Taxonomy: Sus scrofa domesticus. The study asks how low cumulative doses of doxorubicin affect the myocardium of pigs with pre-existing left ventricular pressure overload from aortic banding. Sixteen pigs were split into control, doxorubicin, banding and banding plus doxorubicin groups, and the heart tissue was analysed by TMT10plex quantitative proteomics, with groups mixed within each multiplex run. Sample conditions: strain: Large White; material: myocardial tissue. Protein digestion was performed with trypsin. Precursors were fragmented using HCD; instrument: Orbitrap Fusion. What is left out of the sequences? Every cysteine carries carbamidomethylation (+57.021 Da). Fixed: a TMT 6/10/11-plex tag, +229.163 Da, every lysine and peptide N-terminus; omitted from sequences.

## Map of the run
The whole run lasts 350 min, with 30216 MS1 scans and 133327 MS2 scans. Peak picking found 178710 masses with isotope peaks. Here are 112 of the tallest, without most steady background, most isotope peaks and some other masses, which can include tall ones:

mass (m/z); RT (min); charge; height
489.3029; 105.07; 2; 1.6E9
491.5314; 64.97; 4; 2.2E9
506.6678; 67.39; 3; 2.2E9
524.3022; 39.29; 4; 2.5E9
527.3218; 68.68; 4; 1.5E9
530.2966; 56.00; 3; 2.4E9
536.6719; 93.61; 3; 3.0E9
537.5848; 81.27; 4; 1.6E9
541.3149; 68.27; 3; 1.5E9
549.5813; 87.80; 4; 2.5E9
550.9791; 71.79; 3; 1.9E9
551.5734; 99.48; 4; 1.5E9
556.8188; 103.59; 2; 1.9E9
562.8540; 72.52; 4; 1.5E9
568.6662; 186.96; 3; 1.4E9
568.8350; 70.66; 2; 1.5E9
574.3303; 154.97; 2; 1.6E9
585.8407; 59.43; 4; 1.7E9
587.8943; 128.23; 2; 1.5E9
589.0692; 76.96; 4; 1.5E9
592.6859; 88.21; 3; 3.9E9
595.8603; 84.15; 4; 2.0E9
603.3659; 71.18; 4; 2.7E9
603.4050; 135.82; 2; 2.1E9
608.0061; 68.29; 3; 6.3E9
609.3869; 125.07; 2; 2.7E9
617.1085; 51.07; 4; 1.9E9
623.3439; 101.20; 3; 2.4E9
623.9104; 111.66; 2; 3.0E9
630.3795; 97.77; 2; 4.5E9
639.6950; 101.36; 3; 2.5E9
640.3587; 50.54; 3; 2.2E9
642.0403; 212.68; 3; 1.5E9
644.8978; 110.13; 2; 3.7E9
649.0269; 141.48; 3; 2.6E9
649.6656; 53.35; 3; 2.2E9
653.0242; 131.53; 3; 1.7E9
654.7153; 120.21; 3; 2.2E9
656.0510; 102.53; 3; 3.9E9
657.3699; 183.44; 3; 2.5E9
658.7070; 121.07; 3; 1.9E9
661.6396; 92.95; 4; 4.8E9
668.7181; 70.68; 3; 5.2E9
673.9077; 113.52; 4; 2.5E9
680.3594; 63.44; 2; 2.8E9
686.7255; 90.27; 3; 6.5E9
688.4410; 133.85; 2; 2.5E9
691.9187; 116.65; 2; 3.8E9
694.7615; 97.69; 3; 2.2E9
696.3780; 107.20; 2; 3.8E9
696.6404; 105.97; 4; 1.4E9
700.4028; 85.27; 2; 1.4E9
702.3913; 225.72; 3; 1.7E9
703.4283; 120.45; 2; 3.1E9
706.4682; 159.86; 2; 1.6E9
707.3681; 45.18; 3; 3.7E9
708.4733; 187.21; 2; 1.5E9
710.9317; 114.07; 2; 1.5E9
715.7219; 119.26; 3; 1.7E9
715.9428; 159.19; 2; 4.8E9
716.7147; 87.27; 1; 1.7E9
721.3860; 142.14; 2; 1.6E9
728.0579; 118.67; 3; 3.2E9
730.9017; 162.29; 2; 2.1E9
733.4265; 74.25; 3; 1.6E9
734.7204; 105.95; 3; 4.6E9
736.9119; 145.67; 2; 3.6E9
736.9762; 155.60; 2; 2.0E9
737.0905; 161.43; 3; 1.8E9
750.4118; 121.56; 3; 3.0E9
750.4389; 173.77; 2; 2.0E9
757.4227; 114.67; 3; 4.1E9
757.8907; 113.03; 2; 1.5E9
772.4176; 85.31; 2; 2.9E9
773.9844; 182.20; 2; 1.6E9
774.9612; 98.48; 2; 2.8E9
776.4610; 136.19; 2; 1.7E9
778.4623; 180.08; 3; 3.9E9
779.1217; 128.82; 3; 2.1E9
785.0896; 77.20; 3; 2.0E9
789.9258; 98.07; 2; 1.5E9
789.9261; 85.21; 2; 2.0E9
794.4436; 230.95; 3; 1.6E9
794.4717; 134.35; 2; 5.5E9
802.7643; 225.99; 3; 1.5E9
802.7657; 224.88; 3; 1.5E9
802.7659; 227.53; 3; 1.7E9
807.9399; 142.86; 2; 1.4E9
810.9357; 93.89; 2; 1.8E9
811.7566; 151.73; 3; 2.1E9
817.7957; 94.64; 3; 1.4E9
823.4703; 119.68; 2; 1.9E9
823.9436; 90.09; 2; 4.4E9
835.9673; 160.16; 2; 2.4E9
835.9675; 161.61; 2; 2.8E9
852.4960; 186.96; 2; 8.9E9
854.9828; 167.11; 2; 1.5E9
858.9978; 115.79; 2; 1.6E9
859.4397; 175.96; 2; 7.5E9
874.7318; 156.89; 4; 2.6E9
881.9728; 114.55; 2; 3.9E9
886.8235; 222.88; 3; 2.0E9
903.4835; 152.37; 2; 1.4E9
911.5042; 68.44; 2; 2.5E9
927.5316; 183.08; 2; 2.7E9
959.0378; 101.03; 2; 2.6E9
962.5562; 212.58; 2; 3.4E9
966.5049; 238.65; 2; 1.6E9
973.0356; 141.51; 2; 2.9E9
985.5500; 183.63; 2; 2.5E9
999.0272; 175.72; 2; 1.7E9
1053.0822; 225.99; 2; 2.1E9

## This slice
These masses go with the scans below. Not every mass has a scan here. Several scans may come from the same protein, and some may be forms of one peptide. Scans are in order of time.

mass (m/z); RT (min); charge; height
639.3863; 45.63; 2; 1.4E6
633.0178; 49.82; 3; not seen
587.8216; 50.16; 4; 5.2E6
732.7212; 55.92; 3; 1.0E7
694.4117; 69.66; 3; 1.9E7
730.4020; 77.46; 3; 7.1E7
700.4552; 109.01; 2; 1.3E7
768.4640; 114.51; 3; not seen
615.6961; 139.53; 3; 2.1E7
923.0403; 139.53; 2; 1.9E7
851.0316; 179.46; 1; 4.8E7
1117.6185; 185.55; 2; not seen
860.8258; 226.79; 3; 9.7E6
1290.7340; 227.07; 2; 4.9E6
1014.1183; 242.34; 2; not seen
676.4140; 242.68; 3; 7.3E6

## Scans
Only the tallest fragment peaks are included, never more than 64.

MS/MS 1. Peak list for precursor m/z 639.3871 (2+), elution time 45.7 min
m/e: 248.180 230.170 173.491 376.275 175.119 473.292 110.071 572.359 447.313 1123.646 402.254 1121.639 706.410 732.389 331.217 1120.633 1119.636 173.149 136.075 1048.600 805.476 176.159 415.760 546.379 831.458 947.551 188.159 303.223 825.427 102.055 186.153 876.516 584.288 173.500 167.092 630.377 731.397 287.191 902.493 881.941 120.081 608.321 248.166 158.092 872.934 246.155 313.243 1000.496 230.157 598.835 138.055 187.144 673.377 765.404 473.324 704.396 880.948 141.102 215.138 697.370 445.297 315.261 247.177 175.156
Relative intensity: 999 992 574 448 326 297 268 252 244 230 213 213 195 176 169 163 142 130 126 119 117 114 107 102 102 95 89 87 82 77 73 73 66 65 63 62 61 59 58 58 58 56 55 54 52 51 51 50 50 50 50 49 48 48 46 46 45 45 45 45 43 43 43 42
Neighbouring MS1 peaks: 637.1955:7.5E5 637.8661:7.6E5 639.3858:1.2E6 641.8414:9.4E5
What each peak is:
* 376.275 = y1 +K
* 447.313 = y2 +A
* 546.379 = y3 +V
* 706.410 = y4 +C
* 805.476 = y5 +V
* 876.516 = y6 +A
* 947.551 = y7 +A
* 331.217 = b1 +T
* 402.254 = b2 +A
* 473.292 = b3 +A
* 572.359 = b4 +V
* 732.389 = b5 +C
* 831.458 = b6 +V
* 902.493 = b7 +A
* 303.223 = a1
* 445.297 = a3
* 704.396 = a5
* 630.377 = p-18^2+
* 230.170 = cleaved tag
Shortlist: {"TAAVCVAK": "firm"}
Protein: Adaptor related protein complex 2 subunit beta 1 (AP2B1, A0A8D1BFB7)

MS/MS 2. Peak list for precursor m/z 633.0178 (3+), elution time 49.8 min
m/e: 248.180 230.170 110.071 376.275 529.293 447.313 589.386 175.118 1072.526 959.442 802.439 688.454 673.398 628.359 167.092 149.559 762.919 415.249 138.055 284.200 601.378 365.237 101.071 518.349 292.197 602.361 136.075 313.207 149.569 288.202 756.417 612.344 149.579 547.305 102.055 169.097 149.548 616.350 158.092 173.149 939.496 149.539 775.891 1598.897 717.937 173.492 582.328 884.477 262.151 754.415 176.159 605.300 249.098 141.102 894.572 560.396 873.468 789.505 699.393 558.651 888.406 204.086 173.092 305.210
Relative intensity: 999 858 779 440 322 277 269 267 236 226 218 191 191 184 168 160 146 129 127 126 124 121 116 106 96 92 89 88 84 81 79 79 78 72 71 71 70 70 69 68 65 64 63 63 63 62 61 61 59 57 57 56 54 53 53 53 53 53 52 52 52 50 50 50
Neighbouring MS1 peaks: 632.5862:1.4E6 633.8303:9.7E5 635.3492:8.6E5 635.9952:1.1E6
What each peak is:
* 376.275 = y1 +K
* 447.313 = y2 +A
* 518.349 = y3 +A
* 589.386 = y4 +A
* 688.454 = y5 +V
* 888.406 = b7
* 959.442 = b8 +A
* 1072.526 = b9 +L
* 605.300 = b10^2+ +H
* 313.207 = a1
* 110.071 = imm H
* 230.170 = cleaved tag
Shortlist: {"Q(-17.03)ACSGATALHVAAAK": "fair"}
Protein: Protein phosphatase 1 regulatory subunit (A0A480ML49), if the peptide is right

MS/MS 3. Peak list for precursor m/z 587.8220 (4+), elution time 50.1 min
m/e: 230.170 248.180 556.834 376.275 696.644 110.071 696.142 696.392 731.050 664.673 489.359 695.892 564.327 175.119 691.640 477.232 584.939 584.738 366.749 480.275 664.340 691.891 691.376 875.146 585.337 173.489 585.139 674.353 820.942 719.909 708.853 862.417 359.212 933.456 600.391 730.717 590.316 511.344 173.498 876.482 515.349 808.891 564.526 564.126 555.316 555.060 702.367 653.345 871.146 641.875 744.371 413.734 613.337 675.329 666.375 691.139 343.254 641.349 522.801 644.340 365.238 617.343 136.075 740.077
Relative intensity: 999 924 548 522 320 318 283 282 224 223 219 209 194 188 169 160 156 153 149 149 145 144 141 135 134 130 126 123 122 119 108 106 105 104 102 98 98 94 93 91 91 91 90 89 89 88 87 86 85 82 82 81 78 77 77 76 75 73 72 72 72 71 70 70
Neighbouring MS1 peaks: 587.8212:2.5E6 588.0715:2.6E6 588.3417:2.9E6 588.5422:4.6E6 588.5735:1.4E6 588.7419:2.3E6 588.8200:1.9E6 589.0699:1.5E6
What each peak is:
* 376.275 = y1 +K
* 366.749 = y4^2+ +SLR
* 653.345 = y9^2+
* 477.232 = b2 +SC
* 590.316 = b3 +L
* 708.853 = b10^2+
* 744.371 = b11^2+ +A
* 808.891 = b12^2+ +E
* 515.349 = y2-17
* 522.801 = y7-17^2+
* 820.942 = y12-17^2+
* 230.170 = cleaved tag
Shortlist: {"SCLTPVRDEEAESLRK": "firm"}
Protein: Protein phosphatase 1 regulatory subunit (A0A480ML49)

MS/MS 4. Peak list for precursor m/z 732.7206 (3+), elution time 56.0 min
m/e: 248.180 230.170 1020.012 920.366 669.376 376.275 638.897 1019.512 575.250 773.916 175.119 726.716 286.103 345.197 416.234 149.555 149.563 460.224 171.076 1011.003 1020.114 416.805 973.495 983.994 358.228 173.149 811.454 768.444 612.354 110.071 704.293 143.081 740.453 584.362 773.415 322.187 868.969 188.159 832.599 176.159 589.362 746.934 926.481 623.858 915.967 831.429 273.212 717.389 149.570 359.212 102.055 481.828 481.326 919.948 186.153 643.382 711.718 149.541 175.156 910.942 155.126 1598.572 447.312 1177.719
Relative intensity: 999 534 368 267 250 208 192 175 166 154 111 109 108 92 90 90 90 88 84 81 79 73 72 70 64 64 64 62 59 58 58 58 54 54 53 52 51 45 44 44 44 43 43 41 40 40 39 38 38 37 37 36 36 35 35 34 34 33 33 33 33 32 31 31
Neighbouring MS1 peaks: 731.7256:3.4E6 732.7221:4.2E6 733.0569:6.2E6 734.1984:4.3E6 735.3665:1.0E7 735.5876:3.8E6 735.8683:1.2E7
What each peak is:
* 376.275 = y1 +K
* 832.599 = y3 +VK
* 416.805 = y3^2+
* 481.326 = y4^2+ +E
* 1177.719 = y6 +SE
* 589.362 = y6^2+
* 638.897 = y7^2+ +V
* 746.934 = y9^2+ +TD
* 811.454 = y10^2+ +E
* 868.969 = y11^2+ +D
* 926.481 = y12^2+ +D
* 345.197 = b1 +D
* 460.224 = b2 +D
* 575.250 = b3 +D
* 704.293 = b4 +E
* 920.366 = b6 +TD
* 910.942 = b12^2+
* 726.716 = p-18^3+
* 102.055 = imm E
* 230.170 = cleaved tag
* 481.828 = y4^2+ M+1
Shortlist: {"DDDETDVSEEVKK": "firm"}
Protein: Protein phosphatase 1 regulatory subunit (A0A480ML49)

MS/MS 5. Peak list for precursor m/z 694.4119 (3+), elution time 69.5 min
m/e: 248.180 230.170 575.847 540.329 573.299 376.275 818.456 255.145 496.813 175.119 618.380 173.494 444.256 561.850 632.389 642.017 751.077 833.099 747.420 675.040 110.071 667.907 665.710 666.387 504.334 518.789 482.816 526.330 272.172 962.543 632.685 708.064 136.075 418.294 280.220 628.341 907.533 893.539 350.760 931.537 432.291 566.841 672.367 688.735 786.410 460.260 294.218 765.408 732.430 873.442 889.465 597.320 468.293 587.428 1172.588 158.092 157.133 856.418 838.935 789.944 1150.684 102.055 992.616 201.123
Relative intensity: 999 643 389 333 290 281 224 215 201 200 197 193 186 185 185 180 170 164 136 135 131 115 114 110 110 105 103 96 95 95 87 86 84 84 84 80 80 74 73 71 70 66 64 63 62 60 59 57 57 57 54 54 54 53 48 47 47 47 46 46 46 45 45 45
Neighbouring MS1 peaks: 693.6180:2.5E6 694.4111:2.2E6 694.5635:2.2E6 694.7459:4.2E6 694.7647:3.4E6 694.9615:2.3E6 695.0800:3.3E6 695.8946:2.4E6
What each peak is:
* 376.275 = y1 +K
* 504.334 = y2 +Q
* 618.380 = y3 +N
* 747.420 = y4 +E
* 818.456 = y5 +A
* 931.537 = y6 +L
* 587.428 = b1 +K
* 294.218 = b1^2+
* 350.760 = b2^2+ +L
* 432.291 = b3^2+ +Y
* 992.616 = b4 +E
* 496.813 = b4^2+
* 540.329 = b5^2+ +S
* 1150.684 = b6 +A
* 575.847 = b6^2+
* 632.389 = b7^2+ +L
* 667.907 = b8^2+ +A
* 732.430 = b9^2+ +E
* 566.841 = b6-18^2+
* 688.735 = p-17^3+
* 102.055 = imm E
* 136.075 = imm Y
* 230.170 = cleaved tag
Shortlist: {"KLYESALAENQK": "firm"}
Protein: Protein phosphatase 1 regulatory subunit (A0A480ML49)

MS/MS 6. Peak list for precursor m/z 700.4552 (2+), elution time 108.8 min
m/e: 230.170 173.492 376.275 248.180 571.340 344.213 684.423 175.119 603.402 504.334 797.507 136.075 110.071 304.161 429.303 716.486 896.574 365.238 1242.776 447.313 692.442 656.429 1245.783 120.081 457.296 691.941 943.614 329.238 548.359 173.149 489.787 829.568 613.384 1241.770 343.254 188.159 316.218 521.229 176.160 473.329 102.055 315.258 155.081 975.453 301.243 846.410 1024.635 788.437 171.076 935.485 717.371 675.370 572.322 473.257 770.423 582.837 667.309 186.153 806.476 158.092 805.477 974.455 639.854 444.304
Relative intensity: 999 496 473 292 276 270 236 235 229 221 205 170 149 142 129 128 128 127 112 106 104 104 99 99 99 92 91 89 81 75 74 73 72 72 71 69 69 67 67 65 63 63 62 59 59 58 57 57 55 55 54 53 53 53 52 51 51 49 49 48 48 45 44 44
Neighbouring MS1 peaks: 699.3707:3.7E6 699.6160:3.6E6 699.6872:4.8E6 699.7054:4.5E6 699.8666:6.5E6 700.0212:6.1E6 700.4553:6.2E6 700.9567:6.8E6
What each peak is:
* 376.275 = y1 +K
* 504.334 = y2 +Q
* 603.402 = y3 +V
* 716.486 = y4 +I
* 829.568 = y5 +L
* 943.614 = y6 +N
* 344.213 = b1 +N
* 457.296 = b2 +I
* 571.340 = b3 +N
* 684.423 = b4 +L
* 797.507 = b5 +I
* 896.574 = b6 +V
* 1024.635 = b7 +Q
* 316.218 = a1
* 429.303 = a2
* 656.429 = a4
* 691.941 = p-17^2+
* 230.170 = cleaved tag
* 692.442 = p-17^2+ M+1
Shortlist: {"NINLIVQK": "firm"}
Protein: Adaptor related protein complex 2 subunit beta 1 (AP2B1, A0A8D1BFB7)

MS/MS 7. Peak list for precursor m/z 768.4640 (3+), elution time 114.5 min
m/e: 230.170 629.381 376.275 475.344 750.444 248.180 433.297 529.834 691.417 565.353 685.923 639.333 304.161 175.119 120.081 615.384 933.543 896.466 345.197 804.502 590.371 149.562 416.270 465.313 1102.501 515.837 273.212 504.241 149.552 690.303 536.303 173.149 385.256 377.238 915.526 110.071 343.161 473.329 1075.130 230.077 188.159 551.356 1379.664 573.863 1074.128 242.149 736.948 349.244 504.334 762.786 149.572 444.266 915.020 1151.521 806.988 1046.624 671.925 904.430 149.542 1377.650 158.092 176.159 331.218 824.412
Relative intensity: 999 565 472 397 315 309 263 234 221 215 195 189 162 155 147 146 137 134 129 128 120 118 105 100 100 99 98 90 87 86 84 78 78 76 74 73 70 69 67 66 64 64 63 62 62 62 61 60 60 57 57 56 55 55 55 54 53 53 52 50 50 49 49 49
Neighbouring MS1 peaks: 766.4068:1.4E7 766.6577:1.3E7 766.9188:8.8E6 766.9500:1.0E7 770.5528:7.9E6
What each peak is:
* 376.275 = y1 +K
* 475.344 = y2 +V
* 590.371 = y3 +D
* 691.417 = y4 +T
* 804.502 = y5 +L
* 933.543 = y6 +E
* 1046.624 = y7 +L
* 331.218 = b1 +T
* 465.313 = b4^2+ +KLQ
* 529.834 = b5^2+ +E
* 565.353 = b6^2+ +A
* 629.381 = b7^2+ +Q
* 685.923 = b8^2+ +L
* 750.444 = b9^2+ +E
* 806.988 = b10^2+ +L
* 915.020 = b12^2+ +TD
* 915.526 = y6-18
* 762.786 = p-17^3+
* 242.149 = internal LQ
* 230.170 = cleaved tag
Shortlist: {"TKLQEAQLELTDVK": "firm"}
Protein: Protein phosphatase 1 regulatory subunit (A0A480ML49)

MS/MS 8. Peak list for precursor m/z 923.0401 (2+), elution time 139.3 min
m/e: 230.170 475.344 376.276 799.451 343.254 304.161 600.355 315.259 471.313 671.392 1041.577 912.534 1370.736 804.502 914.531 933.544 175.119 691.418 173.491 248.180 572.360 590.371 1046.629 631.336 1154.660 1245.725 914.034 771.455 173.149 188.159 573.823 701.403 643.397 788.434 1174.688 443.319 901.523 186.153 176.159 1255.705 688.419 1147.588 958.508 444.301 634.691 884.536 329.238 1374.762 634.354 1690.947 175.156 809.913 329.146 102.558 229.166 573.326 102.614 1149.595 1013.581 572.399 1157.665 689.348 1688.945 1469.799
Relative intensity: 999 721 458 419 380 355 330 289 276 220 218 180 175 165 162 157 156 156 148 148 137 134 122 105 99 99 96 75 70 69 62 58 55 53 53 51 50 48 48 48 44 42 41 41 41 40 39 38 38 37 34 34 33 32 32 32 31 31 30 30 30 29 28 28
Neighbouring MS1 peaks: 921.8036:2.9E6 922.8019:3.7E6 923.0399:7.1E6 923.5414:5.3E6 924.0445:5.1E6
Compared with scan 7, this peptide measures about 458.30 Da lighter. The peaks in common include that scan's y1, y2, y3, y4, y5, y6 and y7.
What each peak is:
* 376.276 = y1 +K
* 475.344 = y2 +V
* 590.371 = y3 +D
* 691.418 = y4 +T
* 804.502 = y5 +L
* 933.544 = y6 +E
* 1046.629 = y7 +L
* 1174.688 = y8 +Q
* 1245.725 = y9 +A
* 1374.762 = y10 +E
* 343.254 = b1 +L
* 471.313 = b2 +Q
* 600.355 = b3 +E
* 671.392 = b4 +A
* 799.451 = b5 +Q
* 912.534 = b6 +L
* 1041.577 = b7 +E
* 1154.660 = b8 +L
* 1255.705 = b9 +T
* 1370.736 = b10 +D
* 1469.799 = b11 +V
* 1157.665 = y8-17
* 315.259 = a1
* 443.319 = a2
* 572.360 = a3
* 643.397 = a4
* 771.455 = a5
* 884.536 = a6
* 1013.581 = a7
* 914.034 = p-18^2+
* 914.531 = p-17^2+
* 329.146 = internal QEA
* 230.170 = cleaved tag
Shortlist: {"LQEAQLELTDVK": "firm"}
Protein: Protein phosphatase 1 regulatory subunit (A0A480ML49)

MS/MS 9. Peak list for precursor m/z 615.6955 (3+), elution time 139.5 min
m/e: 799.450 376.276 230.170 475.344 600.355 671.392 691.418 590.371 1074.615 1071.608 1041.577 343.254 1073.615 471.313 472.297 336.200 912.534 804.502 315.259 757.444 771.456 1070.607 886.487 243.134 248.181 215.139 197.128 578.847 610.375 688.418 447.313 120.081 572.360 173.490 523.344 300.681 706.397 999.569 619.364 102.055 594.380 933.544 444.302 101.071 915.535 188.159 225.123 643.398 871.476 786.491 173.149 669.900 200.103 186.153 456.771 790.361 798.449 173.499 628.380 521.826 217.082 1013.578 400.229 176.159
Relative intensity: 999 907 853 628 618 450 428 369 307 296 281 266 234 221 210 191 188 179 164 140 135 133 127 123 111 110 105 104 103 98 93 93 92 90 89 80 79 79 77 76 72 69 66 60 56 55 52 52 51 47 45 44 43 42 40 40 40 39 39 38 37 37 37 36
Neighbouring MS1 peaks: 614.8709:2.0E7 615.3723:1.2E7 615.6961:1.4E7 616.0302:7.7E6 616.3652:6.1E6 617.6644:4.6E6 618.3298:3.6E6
The same neutral mass as scan 8, in a different charge state and at about the same time. Shared peaks include scan 8's b6, b7, y1, y2, y3, y4, y5 and y6.
What each peak is:
* 376.276 = y1 +K
* 475.344 = y2 +V
* 590.371 = y3 +D
* 691.418 = y4 +T
* 804.502 = y5 +L
* 933.544 = y6 +E
* 343.254 = b1 +L
* 471.313 = b2 +Q
* 600.355 = b3 +E
* 671.392 = b4 +A
* 799.450 = b5 +Q
* 912.534 = b6 +L
* 1041.577 = b7 +E
* 786.491 = y5-18
* 915.535 = y6-18
* 578.847 = y8-18^2+
* 315.259 = a1
* 572.360 = a3
* 643.398 = a4
* 771.456 = a5
* 1013.578 = a7
* 197.128 = internal LT-18
* 200.103 = internal AQ
* 215.139 = internal LT
* 217.082 = internal TD
* 225.123 = internal LE-18
* 243.134 = internal LE
* 101.071 = imm Q
* 102.055 = imm E
* 230.170 = cleaved tag
Shortlist: {"LQEAQLELTDVK": "firm"}
Protein: Protein phosphatase 1 regulatory subunit (A0A480ML49)

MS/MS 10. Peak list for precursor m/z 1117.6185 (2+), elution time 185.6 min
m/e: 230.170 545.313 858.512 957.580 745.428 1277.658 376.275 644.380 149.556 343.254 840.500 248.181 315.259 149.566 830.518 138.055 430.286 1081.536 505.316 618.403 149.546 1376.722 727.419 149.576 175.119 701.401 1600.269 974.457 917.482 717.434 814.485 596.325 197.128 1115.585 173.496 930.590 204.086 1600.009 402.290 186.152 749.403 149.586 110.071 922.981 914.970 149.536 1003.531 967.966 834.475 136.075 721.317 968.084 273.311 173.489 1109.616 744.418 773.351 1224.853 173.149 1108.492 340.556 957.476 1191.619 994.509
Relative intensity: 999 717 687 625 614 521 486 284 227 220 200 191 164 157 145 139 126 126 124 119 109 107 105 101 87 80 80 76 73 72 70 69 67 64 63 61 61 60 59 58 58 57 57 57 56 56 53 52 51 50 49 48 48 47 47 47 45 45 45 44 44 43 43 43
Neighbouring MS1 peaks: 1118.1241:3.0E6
What each peak is:
* 376.275 = y1 +K
* 505.316 = y2 +E
* 618.403 = y3 +L
* 834.475 = y5 +SE
* 994.509 = y6 +C
* 1081.536 = y7 +S
* 1277.658 = y9 +PV
* 1376.722 = y10 +V
* 343.254 = b1 +L
* 430.286 = b2 +S
* 545.313 = b3 +D
* 644.380 = b4 +V
* 745.428 = b5 +T
* 858.512 = b6 +L
* 957.580 = b7 +V
* 727.419 = b5-18
* 840.500 = b6-18
* 315.259 = a1
* 402.290 = a2
* 717.434 = a5
* 830.518 = a6
* 197.128 = internal VP
* 230.170 = cleaved tag
Shortlist: {"LSDVTLVPVSCSELEK": "firm"}
Protein: DDAH family member 2, ADMA-independent (DDAH2, A0A8D0QC41)

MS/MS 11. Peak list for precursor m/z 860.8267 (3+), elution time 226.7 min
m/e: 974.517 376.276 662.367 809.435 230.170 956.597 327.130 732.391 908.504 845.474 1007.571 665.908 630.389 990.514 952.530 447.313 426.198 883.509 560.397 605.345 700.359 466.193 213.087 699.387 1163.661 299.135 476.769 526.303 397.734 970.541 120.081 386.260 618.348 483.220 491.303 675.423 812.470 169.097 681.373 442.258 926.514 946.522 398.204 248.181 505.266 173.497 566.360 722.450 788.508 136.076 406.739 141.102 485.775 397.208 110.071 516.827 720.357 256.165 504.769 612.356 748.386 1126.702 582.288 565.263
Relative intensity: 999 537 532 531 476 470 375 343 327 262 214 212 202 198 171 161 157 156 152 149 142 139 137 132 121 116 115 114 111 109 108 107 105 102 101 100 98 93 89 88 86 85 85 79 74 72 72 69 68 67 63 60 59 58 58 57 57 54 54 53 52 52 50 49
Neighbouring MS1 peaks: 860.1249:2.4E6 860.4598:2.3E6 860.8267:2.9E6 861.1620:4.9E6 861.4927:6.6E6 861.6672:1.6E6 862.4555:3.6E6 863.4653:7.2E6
What each peak is:
* 376.276 = y1 +K
* 447.313 = y2 +A
* 560.397 = y3 +L
* 675.423 = y4 +D
* 788.508 = y5 +L
* 956.597 = y7 +PA
* 1126.702 = y9 +GL
* 386.260 = b2 +GV
* 612.356 = b4 +PE
* 699.387 = b5 +S
* 812.470 = b6 +L
* 883.509 = b7 +A
* 970.541 = b8 +S
* 681.373 = b5-18
* 952.530 = b8-18
* 397.208 = internal PALD
* 230.170 = cleaved tag
Shortlist: {"GVPESLASVEGAGAGLPALDLAK": "firm"}
Protein: DDAH family member 2, ADMA-independent (DDAH2, A0A8D0QC41)
Probably co-isolated: GM(+15.99)SLNLEPDNVGVVVFGNDK (3+, m/z 860.12): y2 491.303, y3 605.345, y4 662.367, b5 748.386, y5 809.435, y6 908.504, b7 990.514, y7 1007.571, y9 1163.661

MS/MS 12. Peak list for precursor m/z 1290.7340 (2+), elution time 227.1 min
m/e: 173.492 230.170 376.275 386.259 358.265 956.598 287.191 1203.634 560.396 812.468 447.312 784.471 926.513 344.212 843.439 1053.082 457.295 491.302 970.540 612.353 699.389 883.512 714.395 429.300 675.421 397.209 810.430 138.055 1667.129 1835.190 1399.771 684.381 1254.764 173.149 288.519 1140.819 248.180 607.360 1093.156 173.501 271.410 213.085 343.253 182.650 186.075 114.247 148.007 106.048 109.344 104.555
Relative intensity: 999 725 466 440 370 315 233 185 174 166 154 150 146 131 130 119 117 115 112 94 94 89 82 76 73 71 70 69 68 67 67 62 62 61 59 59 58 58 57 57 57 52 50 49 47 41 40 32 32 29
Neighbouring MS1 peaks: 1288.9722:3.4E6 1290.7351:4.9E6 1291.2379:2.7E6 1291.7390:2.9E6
The same neutral mass as scan 11, at another charge and at about the same time. Shared peaks include scan 11's b6, b7, b8, y1, y2, y3, y4 and y7.
What each peak is:
* 376.275 = y1 +K
* 447.312 = y2 +A
* 560.396 = y3 +L
* 675.421 = y4 +D
* 956.598 = y7 +PAL
* 1254.764 = y11
* 287.191 = b1 +G
* 386.259 = b2 +V
* 612.353 = b4 +PE
* 699.389 = b5 +S
* 812.468 = b6 +L
* 883.512 = b7 +A
* 970.540 = b8 +S
* 429.300 = y2-18
* 358.265 = a2
* 784.471 = a6
* 397.209 = internal PALD
* 230.170 = cleaved tag
Shortlist: {"GVPESLASVEGAGAGLPALDLAK": "firm"}
Protein: DDAH family member 2, ADMA-independent (DDAH2, A0A8D0QC41)

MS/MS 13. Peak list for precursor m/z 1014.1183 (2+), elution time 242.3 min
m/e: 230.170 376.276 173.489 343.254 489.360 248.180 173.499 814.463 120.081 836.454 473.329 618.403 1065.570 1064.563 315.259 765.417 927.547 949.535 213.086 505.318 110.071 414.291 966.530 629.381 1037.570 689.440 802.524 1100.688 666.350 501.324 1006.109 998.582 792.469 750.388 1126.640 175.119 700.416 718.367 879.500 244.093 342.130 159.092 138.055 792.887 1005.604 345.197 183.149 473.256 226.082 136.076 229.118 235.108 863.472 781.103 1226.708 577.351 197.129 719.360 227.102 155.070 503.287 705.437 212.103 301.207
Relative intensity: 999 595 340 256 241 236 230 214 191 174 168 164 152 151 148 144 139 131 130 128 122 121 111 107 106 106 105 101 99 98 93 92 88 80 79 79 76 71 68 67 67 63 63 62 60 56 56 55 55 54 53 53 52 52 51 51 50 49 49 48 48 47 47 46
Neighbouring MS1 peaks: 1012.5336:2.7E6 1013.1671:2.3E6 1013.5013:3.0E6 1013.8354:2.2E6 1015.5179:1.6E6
What each peak is:
* 376.276 = y1 +K
* 489.360 = y2 +L
* 618.403 = y3 +E
* 689.440 = y4 +A
* 802.524 = y5 +L
* 1100.688 = y8 +AQV
* 343.254 = b1 +L
* 414.291 = b2 +A
* 501.324 = b3 +S
* 629.381 = b4 +Q
* 700.416 = b5 +A
* 814.463 = b6 +N
* 927.547 = b7 +I
* 998.582 = b8 +A
* 1126.640 = b9 +Q
* 315.259 = a1
* 473.329 = a3
* 1005.604 = p-17^2+
* 230.170 = cleaved tag
* 1006.109 = p-17^2+ M+1
Shortlist: {"LASQANIAQVLAELK": "firm"}
Protein: Adaptor related protein complex 2 subunit beta 1 (AP2B1, A0A8D1BFB7)

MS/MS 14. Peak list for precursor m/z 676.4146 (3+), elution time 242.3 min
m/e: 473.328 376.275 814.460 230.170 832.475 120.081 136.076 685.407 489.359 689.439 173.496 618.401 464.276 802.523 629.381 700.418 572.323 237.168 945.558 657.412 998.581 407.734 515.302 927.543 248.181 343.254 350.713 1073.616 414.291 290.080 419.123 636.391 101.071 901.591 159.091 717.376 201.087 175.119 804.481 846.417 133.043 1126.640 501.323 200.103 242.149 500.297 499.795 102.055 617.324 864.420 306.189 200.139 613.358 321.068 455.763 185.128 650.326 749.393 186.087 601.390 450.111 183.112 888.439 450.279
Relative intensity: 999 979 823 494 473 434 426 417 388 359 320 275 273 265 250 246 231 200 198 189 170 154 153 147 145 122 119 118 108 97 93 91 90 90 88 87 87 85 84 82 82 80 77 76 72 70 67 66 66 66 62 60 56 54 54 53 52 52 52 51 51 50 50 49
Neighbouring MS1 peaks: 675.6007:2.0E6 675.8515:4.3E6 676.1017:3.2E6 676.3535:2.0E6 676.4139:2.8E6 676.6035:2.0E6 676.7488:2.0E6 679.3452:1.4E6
The same neutral mass as scan 13, at another charge and at about the same time. Recurring here: scan 13's b7, b8, b9, y1, y2, y3, y4 and y5.
What each peak is:
* 376.275 = y1 +K
* 489.359 = y2 +L
* 618.401 = y3 +E
* 689.439 = y4 +A
* 802.523 = y5 +L
* 901.591 = y6 +V
* 343.254 = b1 +L
* 414.291 = b2 +A
* 501.323 = b3 +S
* 629.381 = b4 +Q
* 700.418 = b5 +A
* 814.460 = b6 +N
* 927.543 = b7 +I
* 998.581 = b8 +A
* 1126.640 = b9 +Q
* 473.328 = a3
* 601.390 = a4
* 185.128 = internal IA
* 186.087 = internal AN
* 200.103 = internal QA
* 201.087 = internal AE
* 101.071 = imm Q
* 102.055 = imm E
* 230.170 = cleaved tag
Shortlist: {"LASQANIAQVLAELK": "firm"}
Protein: Adaptor related protein complex 2 subunit beta 1 (AP2B1, A0A8D1BFB7)
Probably co-isolated: LGDGLFLQCCEEVAELYPK (4+, m/z 675.60): b3 515.302, b4 572.323, y3 636.391, b5 685.407, b6 832.475, b7 945.558, b8 1073.616

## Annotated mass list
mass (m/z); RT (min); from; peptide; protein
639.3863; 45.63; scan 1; TAAVCVAK; AP2B1
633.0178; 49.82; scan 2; Q(-17.03)ACSGATALHVAAAK (uncertain); Protein phosphatase 1 regulatory subunit (A0A480ML49), if the peptide is right
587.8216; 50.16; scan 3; SCLTPVRDEEAESLRK; Protein phosphatase 1 regulatory subunit (A0A480ML49)
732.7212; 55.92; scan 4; DDDETDVSEEVKK; Protein phosphatase 1 regulatory subunit (A0A480ML49)
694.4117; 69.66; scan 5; KLYESALAENQK; Protein phosphatase 1 regulatory subunit (A0A480ML49)
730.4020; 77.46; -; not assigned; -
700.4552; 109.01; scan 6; NINLIVQK; AP2B1
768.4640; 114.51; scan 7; TKLQEAQLELTDVK; Protein phosphatase 1 regulatory subunit (A0A480ML49)
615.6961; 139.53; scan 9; LQEAQLELTDVK; Protein phosphatase 1 regulatory subunit (A0A480ML49)
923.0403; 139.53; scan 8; LQEAQLELTDVK; Protein phosphatase 1 regulatory subunit (A0A480ML49)
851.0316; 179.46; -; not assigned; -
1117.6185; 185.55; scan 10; LSDVTLVPVSCSELEK; DDAH2
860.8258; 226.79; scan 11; GVPESLASVEGAGAGLPALDLAK; DDAH2
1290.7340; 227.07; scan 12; GVPESLASVEGAGAGLPALDLAK; DDAH2
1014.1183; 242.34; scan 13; LASQANIAQVLAELK; AP2B1
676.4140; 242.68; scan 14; LASQANIAQVLAELK; AP2B1

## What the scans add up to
- Scans 1, 6, 13 and 14: 3 peptides of Adaptor related protein complex 2 subunit beta 1 (AP2B1, A0A8D1BFB7). These scans cover residues 140-147, 305-312 and 345-359 of its 915 residues.
- Scans 3, 4, 5, 7, 8 and 9: 5 peptides of Protein phosphatase 1 regulatory subunit (A0A480ML49). These scans cover residues 629-644, 826-838, 887-898 and 901-914 of its 1000 residues. Scan 2 may belong here too.
- Scans 10, 11 and 12: 2 peptides of DDAH family member 2, ADMA-independent (DDAH2, A0A8D0QC41). These scans cover residues 18-40 and 252-267 of its 285 residues.